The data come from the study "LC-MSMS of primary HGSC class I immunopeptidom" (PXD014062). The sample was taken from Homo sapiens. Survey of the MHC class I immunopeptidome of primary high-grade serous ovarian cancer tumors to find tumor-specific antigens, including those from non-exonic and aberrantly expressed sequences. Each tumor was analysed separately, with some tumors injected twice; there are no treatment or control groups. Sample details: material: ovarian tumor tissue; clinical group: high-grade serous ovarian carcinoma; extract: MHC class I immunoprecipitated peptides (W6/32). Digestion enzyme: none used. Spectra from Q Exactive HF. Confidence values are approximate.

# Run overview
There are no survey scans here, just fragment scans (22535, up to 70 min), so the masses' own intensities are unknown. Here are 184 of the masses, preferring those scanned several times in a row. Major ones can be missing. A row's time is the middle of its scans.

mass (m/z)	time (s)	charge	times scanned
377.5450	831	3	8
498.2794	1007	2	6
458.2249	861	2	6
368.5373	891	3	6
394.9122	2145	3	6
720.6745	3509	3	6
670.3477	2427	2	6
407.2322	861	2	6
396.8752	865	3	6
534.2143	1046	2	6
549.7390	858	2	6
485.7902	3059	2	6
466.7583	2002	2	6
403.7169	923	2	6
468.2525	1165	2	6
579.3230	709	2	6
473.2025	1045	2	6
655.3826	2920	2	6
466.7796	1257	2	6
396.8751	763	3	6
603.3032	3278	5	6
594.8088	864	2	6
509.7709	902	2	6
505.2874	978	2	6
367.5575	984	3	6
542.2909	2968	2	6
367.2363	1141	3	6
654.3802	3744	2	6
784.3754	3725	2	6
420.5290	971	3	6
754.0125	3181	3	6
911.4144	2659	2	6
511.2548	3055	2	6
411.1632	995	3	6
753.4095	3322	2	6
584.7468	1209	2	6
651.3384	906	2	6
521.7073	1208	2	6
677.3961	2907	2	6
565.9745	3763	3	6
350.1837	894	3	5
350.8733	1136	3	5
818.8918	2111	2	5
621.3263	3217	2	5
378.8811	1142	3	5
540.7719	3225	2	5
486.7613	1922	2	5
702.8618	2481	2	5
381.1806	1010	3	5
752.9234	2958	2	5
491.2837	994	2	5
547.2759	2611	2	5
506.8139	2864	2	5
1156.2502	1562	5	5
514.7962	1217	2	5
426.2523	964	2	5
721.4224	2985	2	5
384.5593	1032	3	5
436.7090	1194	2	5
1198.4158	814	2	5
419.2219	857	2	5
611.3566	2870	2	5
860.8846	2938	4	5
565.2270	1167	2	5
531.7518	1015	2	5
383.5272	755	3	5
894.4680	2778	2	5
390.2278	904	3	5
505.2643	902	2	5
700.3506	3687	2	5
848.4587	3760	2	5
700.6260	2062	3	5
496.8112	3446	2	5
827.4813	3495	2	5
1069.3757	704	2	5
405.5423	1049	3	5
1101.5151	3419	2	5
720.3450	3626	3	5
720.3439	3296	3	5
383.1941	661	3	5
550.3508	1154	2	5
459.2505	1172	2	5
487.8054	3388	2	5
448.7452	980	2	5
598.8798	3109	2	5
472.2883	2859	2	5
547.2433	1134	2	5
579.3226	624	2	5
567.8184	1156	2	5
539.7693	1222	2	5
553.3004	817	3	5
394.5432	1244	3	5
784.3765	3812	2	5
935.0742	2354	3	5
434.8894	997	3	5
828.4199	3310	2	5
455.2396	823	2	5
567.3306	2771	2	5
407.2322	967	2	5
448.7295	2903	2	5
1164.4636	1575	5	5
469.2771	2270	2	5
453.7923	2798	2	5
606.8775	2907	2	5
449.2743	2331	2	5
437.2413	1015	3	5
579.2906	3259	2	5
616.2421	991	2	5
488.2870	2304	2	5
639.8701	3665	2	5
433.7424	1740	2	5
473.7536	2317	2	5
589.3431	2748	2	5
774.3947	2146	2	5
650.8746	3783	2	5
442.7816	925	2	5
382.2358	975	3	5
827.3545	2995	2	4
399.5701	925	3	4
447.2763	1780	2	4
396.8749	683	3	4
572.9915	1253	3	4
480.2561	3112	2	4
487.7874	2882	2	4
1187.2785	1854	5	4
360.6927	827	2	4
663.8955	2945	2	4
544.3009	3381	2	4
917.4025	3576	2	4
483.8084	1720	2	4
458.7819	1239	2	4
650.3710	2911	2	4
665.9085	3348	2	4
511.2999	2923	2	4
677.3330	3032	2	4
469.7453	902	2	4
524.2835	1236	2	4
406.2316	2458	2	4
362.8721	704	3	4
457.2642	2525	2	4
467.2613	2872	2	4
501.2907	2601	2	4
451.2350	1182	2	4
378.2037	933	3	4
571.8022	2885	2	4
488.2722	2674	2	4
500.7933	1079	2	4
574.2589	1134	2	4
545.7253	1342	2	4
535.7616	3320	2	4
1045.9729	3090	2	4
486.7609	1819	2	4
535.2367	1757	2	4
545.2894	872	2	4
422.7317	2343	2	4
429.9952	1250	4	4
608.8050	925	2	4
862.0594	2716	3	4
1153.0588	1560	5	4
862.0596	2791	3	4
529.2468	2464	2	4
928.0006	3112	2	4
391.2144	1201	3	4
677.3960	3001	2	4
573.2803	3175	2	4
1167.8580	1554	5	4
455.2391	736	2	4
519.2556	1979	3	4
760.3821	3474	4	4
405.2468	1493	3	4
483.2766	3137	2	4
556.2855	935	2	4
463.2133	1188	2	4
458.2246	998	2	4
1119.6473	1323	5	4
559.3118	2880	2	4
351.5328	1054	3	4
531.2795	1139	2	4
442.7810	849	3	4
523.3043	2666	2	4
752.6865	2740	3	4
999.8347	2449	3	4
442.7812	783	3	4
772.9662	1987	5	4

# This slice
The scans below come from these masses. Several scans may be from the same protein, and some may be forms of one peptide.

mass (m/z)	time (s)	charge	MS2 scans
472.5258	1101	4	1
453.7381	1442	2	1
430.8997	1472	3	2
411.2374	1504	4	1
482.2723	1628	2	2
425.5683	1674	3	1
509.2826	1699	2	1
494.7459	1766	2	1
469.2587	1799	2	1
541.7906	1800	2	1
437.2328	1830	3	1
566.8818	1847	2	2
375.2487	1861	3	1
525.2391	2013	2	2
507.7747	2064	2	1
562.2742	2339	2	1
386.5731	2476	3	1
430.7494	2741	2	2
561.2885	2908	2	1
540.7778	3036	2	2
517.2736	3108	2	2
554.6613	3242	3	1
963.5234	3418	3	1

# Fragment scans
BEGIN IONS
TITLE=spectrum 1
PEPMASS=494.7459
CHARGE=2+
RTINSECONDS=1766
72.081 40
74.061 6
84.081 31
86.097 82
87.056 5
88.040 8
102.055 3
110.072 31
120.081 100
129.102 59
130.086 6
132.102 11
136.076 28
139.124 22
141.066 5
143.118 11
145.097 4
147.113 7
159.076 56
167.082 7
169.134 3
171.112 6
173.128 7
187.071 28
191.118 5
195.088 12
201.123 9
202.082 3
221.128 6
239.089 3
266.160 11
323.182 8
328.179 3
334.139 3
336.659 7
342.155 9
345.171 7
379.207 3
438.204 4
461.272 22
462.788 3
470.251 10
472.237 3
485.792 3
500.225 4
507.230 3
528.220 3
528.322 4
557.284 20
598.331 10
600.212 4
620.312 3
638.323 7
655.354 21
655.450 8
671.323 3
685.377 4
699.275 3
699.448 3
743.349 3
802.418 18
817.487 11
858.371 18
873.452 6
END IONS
Annotated peaks:
132.102 y1 +I
461.272 y4 +KSN
598.331 y5 +H
655.354 y6 +G
328.179 y6 2+
802.418 y7 +F
873.452 y8 +A
187.071 b2 +DA
334.139 b3 +F
528.220 b5 +GH
743.349 b7 +KS
638.323 y6-NH3
88.040 a1
159.076 a2
500.225 a5
195.088 int. GH
202.082 int. SN
266.160 int. HK
323.182 int. GHK
342.155 int. FGH
470.251 int. FGHK
84.081 imm. K-NH3
86.097 imm. L/I
87.056 imm. N
110.072 imm. H
120.081 imm. F
Interpretation: DAFGHKSNI
Match confidence: 0.99
Protein: Cyclin-dependent kinase 7 (CDK7, P50613)

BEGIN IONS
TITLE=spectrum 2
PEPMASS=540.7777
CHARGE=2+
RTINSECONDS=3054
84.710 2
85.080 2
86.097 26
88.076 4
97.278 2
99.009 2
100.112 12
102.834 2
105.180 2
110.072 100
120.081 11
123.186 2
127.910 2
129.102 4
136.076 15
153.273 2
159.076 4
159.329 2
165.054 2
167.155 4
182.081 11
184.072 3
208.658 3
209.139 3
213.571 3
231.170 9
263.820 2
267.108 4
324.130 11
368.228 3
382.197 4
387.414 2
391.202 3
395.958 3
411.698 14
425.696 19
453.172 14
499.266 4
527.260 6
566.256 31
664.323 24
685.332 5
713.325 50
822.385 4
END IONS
Annotated peaks:
231.170 y2 +VI
368.228 y3 +H
324.130 b3 +DAH
453.172 b4 +E
566.256 b5 +L
713.325 b6 +F
425.696 b7 2+ +H
159.076 a2
685.332 a6
267.108 int. HE
527.260 int. HELF
86.097 imm. L/I
110.072 imm. H
120.081 imm. F
Interpretation: DAHELFHVI
Match confidence: 0.99
Protein: Ubiquitin carboxyl-terminal hydrolase 30 (USP30, Q70CQ3)

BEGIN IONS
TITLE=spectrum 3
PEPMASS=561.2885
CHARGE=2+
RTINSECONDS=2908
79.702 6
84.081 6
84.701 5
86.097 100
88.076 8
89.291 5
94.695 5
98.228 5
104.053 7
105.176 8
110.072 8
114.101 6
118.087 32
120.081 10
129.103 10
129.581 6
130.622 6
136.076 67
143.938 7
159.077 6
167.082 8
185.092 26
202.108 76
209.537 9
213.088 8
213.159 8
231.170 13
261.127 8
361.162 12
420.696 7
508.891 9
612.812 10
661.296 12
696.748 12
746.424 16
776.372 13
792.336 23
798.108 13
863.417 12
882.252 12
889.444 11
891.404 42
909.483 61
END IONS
Annotated peaks:
118.087 y1 +V
231.170 y2 +L
746.424 y6
909.483 y7 +Y
213.088 b2 +DP
661.296 b5 +YER
792.336 b6 +M
891.404 b7 +V
213.159 y2-H2O
185.092 a2
776.372 int. PYERMV
86.097 imm. L/I
104.053 imm. M
136.076 imm. Y
Interpretation: DPYERMVLV
Match confidence: 0.99
Protein: Oxysterol-binding protein-related protein 6 (OSBPL6, Q9BZF3)

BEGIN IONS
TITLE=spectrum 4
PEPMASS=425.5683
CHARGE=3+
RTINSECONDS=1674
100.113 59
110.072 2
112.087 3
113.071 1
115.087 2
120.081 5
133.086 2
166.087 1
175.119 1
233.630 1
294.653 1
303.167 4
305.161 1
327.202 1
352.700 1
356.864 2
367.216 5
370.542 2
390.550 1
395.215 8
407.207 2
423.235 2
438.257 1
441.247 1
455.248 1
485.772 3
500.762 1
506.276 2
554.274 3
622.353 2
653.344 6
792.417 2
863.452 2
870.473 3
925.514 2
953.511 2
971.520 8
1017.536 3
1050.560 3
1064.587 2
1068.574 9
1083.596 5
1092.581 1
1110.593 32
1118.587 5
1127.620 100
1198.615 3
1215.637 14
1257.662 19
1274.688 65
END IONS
Annotated peaks:
166.087 y1 +F
423.235 y3 +TR
554.274 y4 +M
653.344 y5 +V
1017.536 y8 +HAR
1118.587 y9 +T
395.215 b3 +RTH
233.630 b4 2+ +A
622.353 b5 +R
953.511 b8 +VMT
305.161 y2-NH3
792.417 y6-NH3
863.452 y7-NH3
500.762 y8-NH3 2+
303.167 b5-NH3 2+
352.700 b6-NH3 2+
1092.581 b9-NH3
367.216 a3
925.514 a8
1274.688 prec
110.072 imm. H
112.087 imm. R-NH3
120.081 imm. F
Interpretation: RTHARVMTRF
Match confidence: 0.90
Protein: Protein transport protein Sec16A (SEC16A, O15027)

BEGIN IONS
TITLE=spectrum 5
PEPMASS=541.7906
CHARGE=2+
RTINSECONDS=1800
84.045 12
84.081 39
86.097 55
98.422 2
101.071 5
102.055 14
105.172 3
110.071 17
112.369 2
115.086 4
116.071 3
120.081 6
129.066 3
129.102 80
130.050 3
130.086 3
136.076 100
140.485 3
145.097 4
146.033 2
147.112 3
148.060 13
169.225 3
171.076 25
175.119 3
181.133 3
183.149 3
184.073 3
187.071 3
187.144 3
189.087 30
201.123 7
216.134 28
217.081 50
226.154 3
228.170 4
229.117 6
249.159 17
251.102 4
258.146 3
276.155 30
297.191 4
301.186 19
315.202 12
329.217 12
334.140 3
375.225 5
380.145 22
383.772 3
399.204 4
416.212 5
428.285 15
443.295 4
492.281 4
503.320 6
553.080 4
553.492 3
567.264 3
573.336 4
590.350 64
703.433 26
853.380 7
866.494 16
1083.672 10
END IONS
Annotated peaks:
148.060 y1 +E
276.155 y2 +K
375.225 y3 +V
503.320 y4 +K
590.350 y5 +S
703.433 y6 +I
866.494 y7 +Y
217.081 b2 +TD
380.145 b3 +Y
130.050 y1-H2O
258.146 y2-H2O
189.087 a2
201.123 int. IS
216.134 int. SK
228.170 int. KV
297.191 int. SKV-H2O
315.202 int. SKV
329.217 int. ISK
428.285 int. ISKV
443.295 int. SKVK
492.281 int. YISK
84.045 imm. E-H2O
84.081 imm. K-NH3
86.097 imm. L/I
102.055 imm. E
136.076 imm. Y
Interpretation: TDYISKVKE
Match confidence: 0.99
Protein: PRA1 family protein 3 (ARL6IP5, O75915)

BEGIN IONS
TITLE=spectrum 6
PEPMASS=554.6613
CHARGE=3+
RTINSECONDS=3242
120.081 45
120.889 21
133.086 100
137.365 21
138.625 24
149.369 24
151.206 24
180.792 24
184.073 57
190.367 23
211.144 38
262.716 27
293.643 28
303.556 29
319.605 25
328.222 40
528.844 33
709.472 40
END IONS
Annotated peaks: -
Interpretation: unknown

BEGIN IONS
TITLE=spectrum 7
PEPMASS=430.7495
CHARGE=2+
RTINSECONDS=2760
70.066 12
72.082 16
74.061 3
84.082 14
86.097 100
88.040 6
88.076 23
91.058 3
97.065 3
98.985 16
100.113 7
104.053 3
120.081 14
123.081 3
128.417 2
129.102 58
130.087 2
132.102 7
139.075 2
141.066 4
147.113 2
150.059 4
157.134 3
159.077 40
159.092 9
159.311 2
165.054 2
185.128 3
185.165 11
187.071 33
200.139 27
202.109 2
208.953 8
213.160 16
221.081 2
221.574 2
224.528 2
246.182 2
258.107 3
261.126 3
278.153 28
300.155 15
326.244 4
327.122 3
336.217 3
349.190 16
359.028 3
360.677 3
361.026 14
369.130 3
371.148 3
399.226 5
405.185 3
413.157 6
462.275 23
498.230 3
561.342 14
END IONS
Annotated peaks:
150.059 y1 +M
278.153 y2 +K
349.190 y3 +A
462.275 y4 +L
561.342 y5 +V
187.071 b2 +DA
300.155 b3 +L
399.226 b4 +V
261.126 y2-NH3
88.040 a1
159.077 a2
157.134 int. AL-CO
185.128 int. AL
185.165 int. LV-CO
200.139 int. AK
213.160 int. LV
326.244 int. LVL
72.082 imm. V
84.082 imm. K-NH3
86.097 imm. L/I
104.053 imm. M
Interpretation: DALVLAKM
Match confidence: 0.98
Protein: Glycylpeptide N-tetradecanoyltransferase 1 (NMT1, P30419)

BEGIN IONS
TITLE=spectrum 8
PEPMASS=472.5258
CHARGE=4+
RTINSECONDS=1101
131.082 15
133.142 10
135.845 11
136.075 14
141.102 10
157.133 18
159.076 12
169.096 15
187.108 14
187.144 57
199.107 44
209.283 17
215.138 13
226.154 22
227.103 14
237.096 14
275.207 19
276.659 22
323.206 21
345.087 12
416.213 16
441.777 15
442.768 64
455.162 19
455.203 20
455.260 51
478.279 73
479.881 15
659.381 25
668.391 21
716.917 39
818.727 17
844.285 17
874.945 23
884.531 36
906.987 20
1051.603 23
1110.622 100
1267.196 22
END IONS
Annotated peaks:
659.381 y6
884.531 y8 +PK
442.768 y8 2+
1110.622 y10 +PE
668.391 y12 2+ +PK
716.917 y13 2+ +P
478.279 y13 3+
159.076 b2 +SA
455.260 b5 +KPA
276.659 b6 2+ +P
131.082 a2
141.102 int. PA-CO
169.096 int. PA
199.107 int. PE-CO
226.154 int. KP
227.103 int. PE
323.206 int. PPK
Interpretation: SAKPAPPKPEPKPRKTSA
Match confidence: 0.90
Protein: High mobility group nucleosome-binding domain-containing protein 3 (HMGN3, Q15651)

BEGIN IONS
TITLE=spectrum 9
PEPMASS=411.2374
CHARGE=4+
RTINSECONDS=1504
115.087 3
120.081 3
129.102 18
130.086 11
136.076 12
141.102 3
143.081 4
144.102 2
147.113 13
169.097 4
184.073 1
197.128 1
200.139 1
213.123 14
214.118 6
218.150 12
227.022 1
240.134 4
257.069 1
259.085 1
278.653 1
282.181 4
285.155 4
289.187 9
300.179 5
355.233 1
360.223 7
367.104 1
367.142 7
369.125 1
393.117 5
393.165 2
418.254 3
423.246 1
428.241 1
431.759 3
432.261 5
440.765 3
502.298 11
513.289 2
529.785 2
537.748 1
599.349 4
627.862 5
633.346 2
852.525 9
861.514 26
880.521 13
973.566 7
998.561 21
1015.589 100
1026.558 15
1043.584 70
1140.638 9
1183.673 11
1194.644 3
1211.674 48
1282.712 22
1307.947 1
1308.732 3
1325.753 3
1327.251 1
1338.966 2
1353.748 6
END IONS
Annotated peaks:
147.113 y1 +K
218.150 y2 +A
289.187 y3 +A
360.223 y4 +A
502.298 y6 +AA
599.349 y7 +P
300.179 y7 2+
880.521 b8
440.765 b8 2+
1043.584 b9 +Y
1140.638 b10 +P
1211.674 b11 +A
1282.712 b12 +A
428.241 b12 3+
1353.748 b13 +A
129.102 y1-H2O
130.086 y1-NH3
200.139 y2-H2O
431.759 b8-H2O 2+
1026.558 b9-NH3
513.289 b9-H2O 2+
1194.644 b11-NH3
633.346 b12-NH3 2+
852.525 a8
1015.589 a9
1183.673 a11
1325.753 a13
115.087 int. AA-CO
141.102 int. PA-CO
143.081 int. AA
169.097 int. PA
214.118 int. AAA
240.134 int. PAA
285.155 int. AAAA
136.076 imm. Y
Interpretation: RLRRPGGSYPAAAAAK
Match confidence: 0.99
Protein: Latent-transforming growth factor beta-binding protein 2 (LTBP2, Q14767)

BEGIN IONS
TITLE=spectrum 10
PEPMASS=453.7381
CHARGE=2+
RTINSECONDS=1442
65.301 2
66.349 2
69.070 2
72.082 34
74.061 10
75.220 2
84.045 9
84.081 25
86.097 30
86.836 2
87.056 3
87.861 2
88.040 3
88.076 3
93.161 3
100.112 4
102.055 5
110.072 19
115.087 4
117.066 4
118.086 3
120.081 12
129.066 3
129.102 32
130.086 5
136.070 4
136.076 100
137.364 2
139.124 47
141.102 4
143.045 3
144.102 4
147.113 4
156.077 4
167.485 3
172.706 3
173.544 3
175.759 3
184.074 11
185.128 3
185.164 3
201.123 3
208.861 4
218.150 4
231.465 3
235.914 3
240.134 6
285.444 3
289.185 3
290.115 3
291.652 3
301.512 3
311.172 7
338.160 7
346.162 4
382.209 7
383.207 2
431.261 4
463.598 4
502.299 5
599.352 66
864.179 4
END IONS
Compared with scan 9, this peptide measures about 735.46 Da lighter. Recurring here: scan 9's y1, y2, y3, y6 and y7.
Annotated peaks:
147.113 y1 +K
218.150 y2 +A
289.185 y3 +A
431.261 y5 +AA
502.299 y6 +A
599.352 y7 +P
129.102 y1-H2O
130.086 y1-NH3
201.123 y2-NH3
290.115 b3-H2O
117.066 a2
240.134 int. PAA
311.172 int. PAAA
382.209 int. PAAAA
84.081 imm. K-NH3
136.076 imm. Y
Interpretation: GSYPAAAAAK
Match confidence: 0.99
Protein: Latent-transforming growth factor beta-binding protein 2 (LTBP2, Q14767)

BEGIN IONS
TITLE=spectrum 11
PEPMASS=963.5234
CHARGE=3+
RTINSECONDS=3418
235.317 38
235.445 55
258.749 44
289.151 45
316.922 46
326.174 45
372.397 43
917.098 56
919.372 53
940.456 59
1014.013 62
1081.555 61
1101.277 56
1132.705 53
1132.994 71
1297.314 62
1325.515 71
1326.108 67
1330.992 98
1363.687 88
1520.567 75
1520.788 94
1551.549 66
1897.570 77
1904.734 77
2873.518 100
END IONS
Annotated peaks: -
Interpretation: none found

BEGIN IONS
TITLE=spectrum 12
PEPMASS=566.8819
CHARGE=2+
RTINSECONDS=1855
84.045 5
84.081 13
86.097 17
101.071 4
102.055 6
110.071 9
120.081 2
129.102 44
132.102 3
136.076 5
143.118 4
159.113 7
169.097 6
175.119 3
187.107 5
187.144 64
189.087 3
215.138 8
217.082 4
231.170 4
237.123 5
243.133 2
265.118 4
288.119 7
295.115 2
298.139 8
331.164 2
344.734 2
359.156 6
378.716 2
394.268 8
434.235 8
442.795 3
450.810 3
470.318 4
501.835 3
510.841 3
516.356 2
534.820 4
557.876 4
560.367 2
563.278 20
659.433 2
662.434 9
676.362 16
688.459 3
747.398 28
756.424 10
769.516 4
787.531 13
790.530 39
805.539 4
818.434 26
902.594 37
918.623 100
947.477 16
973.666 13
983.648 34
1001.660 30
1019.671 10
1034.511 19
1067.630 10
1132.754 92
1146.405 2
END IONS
Annotated peaks:
132.102 y1 +L
231.170 y2 +V
662.434 y5 +RFK
790.530 y6 +K
918.623 y7 +K
516.356 y8 2+ +I
215.138 b2 +TI
902.594 b7
1001.660 b8 +V
442.795 b7-H2O 2+
983.648 b8-H2O
187.144 a2
973.666 a8
557.876 prec-H2O 2+
1132.754 prec
560.367 int. KKRF
84.081 imm. K-NH3
86.097 imm. L/I
120.081 imm. F
Interpretation: TIKKRFKVL
Match confidence: 0.99
Protein: H/ACA ribonucleoprotein complex subunit 3 (NOP10, Q9NPE3)

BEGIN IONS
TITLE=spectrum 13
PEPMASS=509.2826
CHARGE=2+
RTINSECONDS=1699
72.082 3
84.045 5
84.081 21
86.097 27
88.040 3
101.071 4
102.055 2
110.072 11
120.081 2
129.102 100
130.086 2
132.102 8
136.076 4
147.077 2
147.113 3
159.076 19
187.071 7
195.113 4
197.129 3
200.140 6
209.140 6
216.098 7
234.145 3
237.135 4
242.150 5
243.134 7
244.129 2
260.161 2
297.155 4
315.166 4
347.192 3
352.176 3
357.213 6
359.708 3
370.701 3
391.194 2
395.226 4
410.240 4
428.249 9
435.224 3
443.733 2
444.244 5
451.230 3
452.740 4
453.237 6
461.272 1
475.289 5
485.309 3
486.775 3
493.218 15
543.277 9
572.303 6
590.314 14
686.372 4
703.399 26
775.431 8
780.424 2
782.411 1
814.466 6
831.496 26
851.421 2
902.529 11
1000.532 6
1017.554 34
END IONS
Annotated peaks:
132.102 y1 +I
260.161 y2 +Q
347.192 y3 +S
475.289 y4 +K
590.314 y5 +D
703.399 y6 +L
831.496 y7 +K
902.529 y8 +A
187.071 b2 +DA
315.166 b3 +K
428.249 b4 +L
543.277 b5 +D
443.733 b8 2+ +KSQ
242.150 y2-H2O
243.134 y2-NH3
572.303 y5-H2O
686.372 y6-NH3
814.466 y7-NH3
297.155 b3-H2O
410.240 b4-H2O
370.701 b7-H2O 2+
435.224 b8-NH3 2+
88.040 a1
159.076 a2
1017.554 prec
200.140 int. AK
216.098 int. SQ
244.129 int. DK
357.213 int. KLD
444.244 int. LDKS
485.309 int. KLDK
84.045 imm. Q-NH3
84.081 imm. K-NH3
86.097 imm. L/I
101.071 imm. Q
Interpretation: DAKLDKSQI
Match confidence: 0.99
Protein: Heat shock cognate 71 kDa protein (HSPA8, P11142)

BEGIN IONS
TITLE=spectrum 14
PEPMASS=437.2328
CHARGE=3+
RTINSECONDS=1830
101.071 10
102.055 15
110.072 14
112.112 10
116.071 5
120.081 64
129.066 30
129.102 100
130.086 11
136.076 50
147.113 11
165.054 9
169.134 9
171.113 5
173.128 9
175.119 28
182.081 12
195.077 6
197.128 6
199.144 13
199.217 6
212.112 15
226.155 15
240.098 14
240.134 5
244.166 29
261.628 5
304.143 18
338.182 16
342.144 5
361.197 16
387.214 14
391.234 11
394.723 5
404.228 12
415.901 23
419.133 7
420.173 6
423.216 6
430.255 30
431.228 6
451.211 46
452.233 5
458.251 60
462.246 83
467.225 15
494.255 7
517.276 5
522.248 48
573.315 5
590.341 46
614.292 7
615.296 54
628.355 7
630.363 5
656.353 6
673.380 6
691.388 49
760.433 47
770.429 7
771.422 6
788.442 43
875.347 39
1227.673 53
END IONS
Annotated peaks:
175.119 y1 +R
361.197 y2 +W
462.246 y3 +T
590.341 y4 +K
691.388 y5 +T
788.442 y6 +P
394.723 y6 2+
304.143 b2 +RM(+15.99)
451.211 b3 +F
522.248 b4 +A
261.628 b4 2+
573.315 y4-NH3
673.380 y5-H2O
770.429 y6-H2O
771.422 y6-NH3
387.214 b3-CH4SO
458.251 b4-CH4SO
656.353 b6-CH4SO
423.216 a3
494.255 a4
415.901 prec-CH4SO 3+
431.228 prec-H2O 3+
517.276 int. TKTW
120.081 imm. F
Interpretation: RM(+15.99)FAPTKTWR
Match confidence: 0.99
Protein: Large ribosomal subunit protein uL4 (RPL4, P36578)

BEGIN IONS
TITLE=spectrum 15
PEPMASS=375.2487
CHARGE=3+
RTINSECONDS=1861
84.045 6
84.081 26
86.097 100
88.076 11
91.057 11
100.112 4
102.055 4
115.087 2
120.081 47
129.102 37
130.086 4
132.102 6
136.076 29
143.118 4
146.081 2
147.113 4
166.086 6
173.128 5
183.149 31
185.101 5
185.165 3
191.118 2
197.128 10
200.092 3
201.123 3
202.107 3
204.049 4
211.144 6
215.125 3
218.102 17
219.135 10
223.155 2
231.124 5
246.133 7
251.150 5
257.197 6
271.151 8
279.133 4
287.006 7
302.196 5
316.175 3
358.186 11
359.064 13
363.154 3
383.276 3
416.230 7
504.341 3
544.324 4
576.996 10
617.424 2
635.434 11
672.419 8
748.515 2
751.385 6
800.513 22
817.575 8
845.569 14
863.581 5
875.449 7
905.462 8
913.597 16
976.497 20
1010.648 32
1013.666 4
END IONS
Annotated peaks:
166.086 y1 +F
416.230 y3 +HL
544.324 y4 +K
672.419 y5 +K
800.513 y6 +K
913.597 y7 +I
1010.648 y8 +P
211.144 b2 +LP
845.569 b7
183.149 a2
817.575 a7
223.155 int. HL-CO
251.150 int. HL
257.197 int. KK
84.081 imm. K-NH3
86.097 imm. L/I
120.081 imm. F
Interpretation: LPIKKKHLF
Match confidence: 0.99
Protein: Outer mitochondrial transmembrane helix translocase (ATAD1, Q8NBU5)

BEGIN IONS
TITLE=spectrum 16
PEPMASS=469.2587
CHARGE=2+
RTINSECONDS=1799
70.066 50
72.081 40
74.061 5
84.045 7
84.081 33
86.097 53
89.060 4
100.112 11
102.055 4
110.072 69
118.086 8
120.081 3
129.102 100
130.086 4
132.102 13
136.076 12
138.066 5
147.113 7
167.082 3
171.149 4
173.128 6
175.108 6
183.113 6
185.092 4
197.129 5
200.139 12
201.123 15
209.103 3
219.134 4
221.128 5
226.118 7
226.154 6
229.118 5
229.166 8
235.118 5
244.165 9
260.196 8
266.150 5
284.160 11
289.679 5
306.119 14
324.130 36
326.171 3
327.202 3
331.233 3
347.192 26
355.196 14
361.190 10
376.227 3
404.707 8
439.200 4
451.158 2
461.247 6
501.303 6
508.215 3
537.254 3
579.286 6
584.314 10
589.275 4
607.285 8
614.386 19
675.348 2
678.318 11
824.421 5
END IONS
Annotated peaks:
132.102 y1 +I
260.196 y2 +K
331.233 y3 +A
614.386 y6 +PSV
376.227 y7 2+ +H
324.130 b3 +DAH
508.215 b5 +PS
607.285 b6 +V
678.318 b7 +A
306.119 b3-H2O
589.275 b6-H2O
579.286 a6
167.082 int. PS-H2O
185.092 int. PS
200.139 int. AK
209.103 int. AH
235.118 int. HP
266.150 int. PSV-H2O
284.160 int. PSV
355.196 int. PSVA
70.066 imm. P
72.081 imm. V
84.081 imm. K-NH3
86.097 imm. L/I
110.072 imm. H
Interpretation: DAHPSVAKI
Match confidence: 0.99
Protein: BAG family molecular chaperone regulator 5 (BAG5, Q9UL15)

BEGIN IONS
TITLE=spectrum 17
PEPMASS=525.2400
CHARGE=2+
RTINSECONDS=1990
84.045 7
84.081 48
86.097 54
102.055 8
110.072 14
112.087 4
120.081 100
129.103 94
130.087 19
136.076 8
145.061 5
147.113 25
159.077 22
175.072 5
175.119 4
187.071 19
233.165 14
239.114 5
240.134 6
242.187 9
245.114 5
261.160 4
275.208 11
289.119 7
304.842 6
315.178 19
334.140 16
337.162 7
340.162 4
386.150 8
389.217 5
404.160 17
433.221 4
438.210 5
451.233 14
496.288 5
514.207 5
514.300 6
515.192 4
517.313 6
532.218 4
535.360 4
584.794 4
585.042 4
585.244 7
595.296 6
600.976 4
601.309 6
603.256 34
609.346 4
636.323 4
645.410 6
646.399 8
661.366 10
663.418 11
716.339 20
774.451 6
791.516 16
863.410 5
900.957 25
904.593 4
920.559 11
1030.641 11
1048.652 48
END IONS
Annotated peaks:
404.160 y3 +HTM(+15.99)
532.218 y4 +Q
603.256 y5 +A
716.339 y6 +L
863.410 y7 +F
187.071 b2 +DA
334.140 b3 +F
102.055 y1-CH4SO
340.162 y3-CH4SO
386.150 y3-H2O
514.207 y4-H2O
515.192 y4-NH3
585.244 y5-H2O
159.077 a2
337.162 int. AQH
438.210 int. AQHT
84.045 imm. Q-NH3
86.097 imm. L/I
110.072 imm. H
120.081 imm. F
Interpretation: DAFLAQHTM(+15.99)
Match confidence: 0.99
Protein: V-type proton ATPase 116 kDa subunit a 3 (TCIRG1, Q13488)

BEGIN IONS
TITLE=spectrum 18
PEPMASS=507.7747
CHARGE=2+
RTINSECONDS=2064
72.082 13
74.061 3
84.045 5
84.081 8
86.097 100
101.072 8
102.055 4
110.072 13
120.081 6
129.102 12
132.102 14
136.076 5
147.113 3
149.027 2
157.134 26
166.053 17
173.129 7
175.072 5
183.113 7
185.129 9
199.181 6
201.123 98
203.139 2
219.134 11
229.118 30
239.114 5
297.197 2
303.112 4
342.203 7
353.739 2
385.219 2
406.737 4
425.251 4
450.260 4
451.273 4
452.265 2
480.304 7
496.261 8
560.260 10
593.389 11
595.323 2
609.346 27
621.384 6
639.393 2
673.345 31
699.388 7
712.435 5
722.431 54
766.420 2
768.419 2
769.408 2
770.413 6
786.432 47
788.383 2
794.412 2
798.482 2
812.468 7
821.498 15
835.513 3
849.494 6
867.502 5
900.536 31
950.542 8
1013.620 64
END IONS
Annotated peaks:
166.053 y1 +M(+15.99)
303.112 y2 +H
560.260 y4 +RT
673.345 y5 +I
786.432 y6 +L
450.260 y7 2+ +L
229.118 b2 +DL
342.203 b3 +L
712.435 b6 +IRT
849.494 b7 +H
425.251 b7 2+
102.055 y1-CH4SO
239.114 y2-CH4SO
496.261 y4-CH4SO
609.346 y5-CH4SO
722.431 y6-CH4SO
768.419 y6-H2O
769.408 y6-NH3
835.513 y7-CH4SO
201.123 a2
821.498 a7
74.061 imm. T
86.097 imm. L/I
110.072 imm. H
Interpretation: DLLIRTHM(+15.99)
Match confidence: 0.99
Protein: Septin-9 (SEPTIN9, Q9UHD8)

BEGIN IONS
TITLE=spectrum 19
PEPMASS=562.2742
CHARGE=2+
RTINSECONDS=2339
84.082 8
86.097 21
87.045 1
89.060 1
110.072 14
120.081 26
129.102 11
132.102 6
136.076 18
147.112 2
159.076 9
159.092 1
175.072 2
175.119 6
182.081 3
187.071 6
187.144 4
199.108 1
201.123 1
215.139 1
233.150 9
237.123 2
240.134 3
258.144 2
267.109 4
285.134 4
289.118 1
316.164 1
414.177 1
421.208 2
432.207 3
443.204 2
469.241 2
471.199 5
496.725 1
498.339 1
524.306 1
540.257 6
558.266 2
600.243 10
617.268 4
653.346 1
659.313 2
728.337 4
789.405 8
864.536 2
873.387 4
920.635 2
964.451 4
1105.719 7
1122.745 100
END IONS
Annotated peaks:
132.102 y1 +I
233.150 y2 +T
524.306 y4 +KY
653.346 y5 +E
469.241 y7 2+ +FH
187.071 b2 +DA
471.199 b4 +FH
600.243 b5 +E
728.337 b6 +K
496.725 b8 2+ +YT
215.139 y2-H2O
873.387 b7-H2O
159.076 a2
443.204 a4
240.134 int. EK-H2O
258.144 int. EK
267.109 int. HE
285.134 int. FH
414.177 int. FHE
421.208 int. EKY
558.266 int. HEKY
84.082 imm. K-NH3
86.097 imm. L/I
110.072 imm. H
120.081 imm. F
136.076 imm. Y
Interpretation: DAFHEKYTI
Match confidence: 0.99
Protein: Conserved oligomeric Golgi complex subunit 2 (COG2, Q14746)

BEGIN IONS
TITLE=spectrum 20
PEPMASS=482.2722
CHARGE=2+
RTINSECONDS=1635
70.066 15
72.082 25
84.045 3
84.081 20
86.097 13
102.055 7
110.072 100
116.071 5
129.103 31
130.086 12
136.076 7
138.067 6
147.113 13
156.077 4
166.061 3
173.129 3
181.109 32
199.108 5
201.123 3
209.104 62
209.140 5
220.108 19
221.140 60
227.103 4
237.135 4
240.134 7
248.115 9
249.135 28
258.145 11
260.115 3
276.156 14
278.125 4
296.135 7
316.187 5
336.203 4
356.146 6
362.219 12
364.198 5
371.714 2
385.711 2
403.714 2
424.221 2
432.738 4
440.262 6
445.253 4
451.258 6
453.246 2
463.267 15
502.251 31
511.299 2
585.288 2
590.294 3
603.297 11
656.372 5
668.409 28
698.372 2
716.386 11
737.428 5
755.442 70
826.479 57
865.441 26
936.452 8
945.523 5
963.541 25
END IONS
Annotated peaks:
156.077 y1 +H
668.409 y6
755.442 y7 +S
826.479 y8 +A
209.104 b2 +HA
296.135 b3 +S
138.067 y1-H2O
737.428 y7-H2O
278.125 b3-H2O
181.109 a2
963.541 prec
84.081 imm. K-NH3
86.097 imm. L/I
110.072 imm. H
Interpretation: HASTLKGLH
Match confidence: 0.99
Protein: Coiled-coil domain-containing protein 92 (CCDC92, Q53HC0)

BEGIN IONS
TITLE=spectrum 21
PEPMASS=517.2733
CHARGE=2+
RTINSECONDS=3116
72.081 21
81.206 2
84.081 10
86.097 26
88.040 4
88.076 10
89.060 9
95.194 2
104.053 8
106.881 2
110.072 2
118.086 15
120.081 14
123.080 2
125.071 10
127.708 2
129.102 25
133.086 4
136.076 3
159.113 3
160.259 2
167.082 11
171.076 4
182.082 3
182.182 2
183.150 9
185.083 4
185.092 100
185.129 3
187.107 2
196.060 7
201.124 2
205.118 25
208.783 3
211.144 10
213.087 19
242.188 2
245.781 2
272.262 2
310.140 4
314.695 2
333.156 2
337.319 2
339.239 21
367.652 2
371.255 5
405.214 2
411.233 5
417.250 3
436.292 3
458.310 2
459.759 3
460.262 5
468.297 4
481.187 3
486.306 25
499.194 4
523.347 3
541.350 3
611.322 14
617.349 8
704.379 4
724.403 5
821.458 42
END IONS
Annotated peaks:
118.086 y1 +V
205.118 y2 +S
611.322 y5 +KFM
724.403 y6 +L
821.458 y7 +P
411.233 y7 2+
459.759 y8 2+ +P
213.087 b2 +DP
310.140 b3 +P
187.107 y2-H2O
405.214 b4-H2O
88.040 a1
185.092 a2
183.150 int. PL-CO
211.144 int. PL
242.188 int. LK
339.239 int. PLK
436.292 int. PPLK
486.306 int. PLKF
617.349 int. PLKFM
704.379 int. PLKFMS
72.081 imm. V
84.081 imm. K-NH3
86.097 imm. L/I
104.053 imm. M
120.081 imm. F
Interpretation: DPPLKFMSV
Match confidence: 0.99
Protein: Heterogeneous nuclear ribonucleoprotein F (HNRNPF, P52597)

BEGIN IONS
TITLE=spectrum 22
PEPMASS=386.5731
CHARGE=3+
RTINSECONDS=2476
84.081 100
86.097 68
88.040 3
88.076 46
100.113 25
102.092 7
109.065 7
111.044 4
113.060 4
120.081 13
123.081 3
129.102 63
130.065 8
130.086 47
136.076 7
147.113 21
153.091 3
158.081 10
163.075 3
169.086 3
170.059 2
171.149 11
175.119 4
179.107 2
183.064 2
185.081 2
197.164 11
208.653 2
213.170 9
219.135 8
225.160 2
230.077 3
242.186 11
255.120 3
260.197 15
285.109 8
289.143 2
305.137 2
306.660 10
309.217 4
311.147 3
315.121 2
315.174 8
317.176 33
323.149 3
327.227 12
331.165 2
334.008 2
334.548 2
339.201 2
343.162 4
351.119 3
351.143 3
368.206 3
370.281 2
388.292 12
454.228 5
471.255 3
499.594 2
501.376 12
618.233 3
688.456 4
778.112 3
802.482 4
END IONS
Annotated peaks:
147.113 y1 +K
260.197 y2 +L
388.292 y3 +K
501.376 y4 +I
802.482 y6 +DW
242.186 b2 +KI
471.255 b4 +ND
129.102 y1-H2O
130.086 y1-NH3
370.281 y3-H2O
225.160 b2-NH3
339.201 b3-NH3
454.228 b4-NH3
343.162 int. IND
84.081 imm. K-NH3
86.097 imm. L/I
88.040 imm. D
Interpretation: KINDWIKLK
Match confidence: 0.99
Protein: Calcium-independent phospholipase A2-gamma (PNPLA8, Q9NP80)

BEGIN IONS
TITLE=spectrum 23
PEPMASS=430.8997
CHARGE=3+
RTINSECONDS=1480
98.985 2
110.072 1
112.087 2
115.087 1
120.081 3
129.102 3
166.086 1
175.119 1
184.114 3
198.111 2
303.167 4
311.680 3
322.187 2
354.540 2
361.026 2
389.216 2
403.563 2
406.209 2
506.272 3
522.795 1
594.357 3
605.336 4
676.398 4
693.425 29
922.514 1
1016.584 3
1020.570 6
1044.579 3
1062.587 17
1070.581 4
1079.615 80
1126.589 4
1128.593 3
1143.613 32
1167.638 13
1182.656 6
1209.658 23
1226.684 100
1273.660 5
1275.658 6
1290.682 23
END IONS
Annotated peaks:
166.086 y1 +F
322.187 y2 +R
198.111 b3 2+ +RTH
311.680 b5 2+ +AR
406.209 y3-NH3
506.272 y4-CH4SO
1070.581 y9-CH4SO
605.336 b5-NH3
303.167 b5-NH3 2+
1290.682 prec
110.072 imm. H
112.087 imm. R-NH3
120.081 imm. F
Interpretation: RTHARVM(+15.99)TRF
Match confidence: 0.90
Protein: Protein transport protein Sec16A (SEC16A, O15027)

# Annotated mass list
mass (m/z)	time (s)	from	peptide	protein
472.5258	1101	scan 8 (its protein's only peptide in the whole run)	SAKPAPPKPEPKPRKTSA	HMGN3 (rests on one peptide)
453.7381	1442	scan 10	GSYPAAAAAK	LTBP2
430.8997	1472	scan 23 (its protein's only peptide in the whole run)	RTHARVM(+15.99)TRF	SEC16A (rests on one peptide)
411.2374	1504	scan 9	RLRRPGGSYPAAAAAK	LTBP2
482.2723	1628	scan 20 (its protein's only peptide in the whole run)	HASTLKGLH	CCDC92 (rests on one peptide)
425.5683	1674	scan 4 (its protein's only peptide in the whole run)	RTHARVMTRF	SEC16A (rests on one peptide)
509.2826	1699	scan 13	DAKLDKSQI	HSPA8
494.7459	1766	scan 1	DAFGHKSNI	CDK7
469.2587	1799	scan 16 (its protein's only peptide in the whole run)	DAHPSVAKI	BAG5 (rests on one peptide)
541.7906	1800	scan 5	TDYISKVKE	ARL6IP5
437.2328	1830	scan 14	RM(+15.99)FAPTKTWR	RPL4
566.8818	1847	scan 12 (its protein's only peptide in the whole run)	TIKKRFKVL	NOP10 (rests on one peptide)
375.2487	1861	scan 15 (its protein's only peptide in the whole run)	LPIKKKHLF	ATAD1 (rests on one peptide)
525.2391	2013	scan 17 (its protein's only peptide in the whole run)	DAFLAQHTM(+15.99)	TCIRG1 (rests on one peptide)
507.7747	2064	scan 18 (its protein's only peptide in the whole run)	DLLIRTHM(+15.99)	SEPTIN9 (rests on one peptide)
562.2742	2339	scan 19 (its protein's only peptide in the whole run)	DAFHEKYTI	COG2 (rests on one peptide)
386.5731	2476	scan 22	KINDWIKLK	PNPLA8
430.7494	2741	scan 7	DALVLAKM	NMT1
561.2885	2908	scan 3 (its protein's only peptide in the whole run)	DPYERMVLV	OSBPL6 (rests on one peptide)
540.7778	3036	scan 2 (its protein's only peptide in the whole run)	DAHELFHVI	USP30 (rests on one peptide)
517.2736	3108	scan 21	DPPLKFMSV	HNRNPF
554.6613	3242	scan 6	no label	-
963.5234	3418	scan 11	no label	-

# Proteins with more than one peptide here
- Scans 9 and 10: 2 peptides of Latent-transforming growth factor beta-binding protein 2 (LTBP2, Q14767). These scans cover residues 52-67 of its 1821 residues.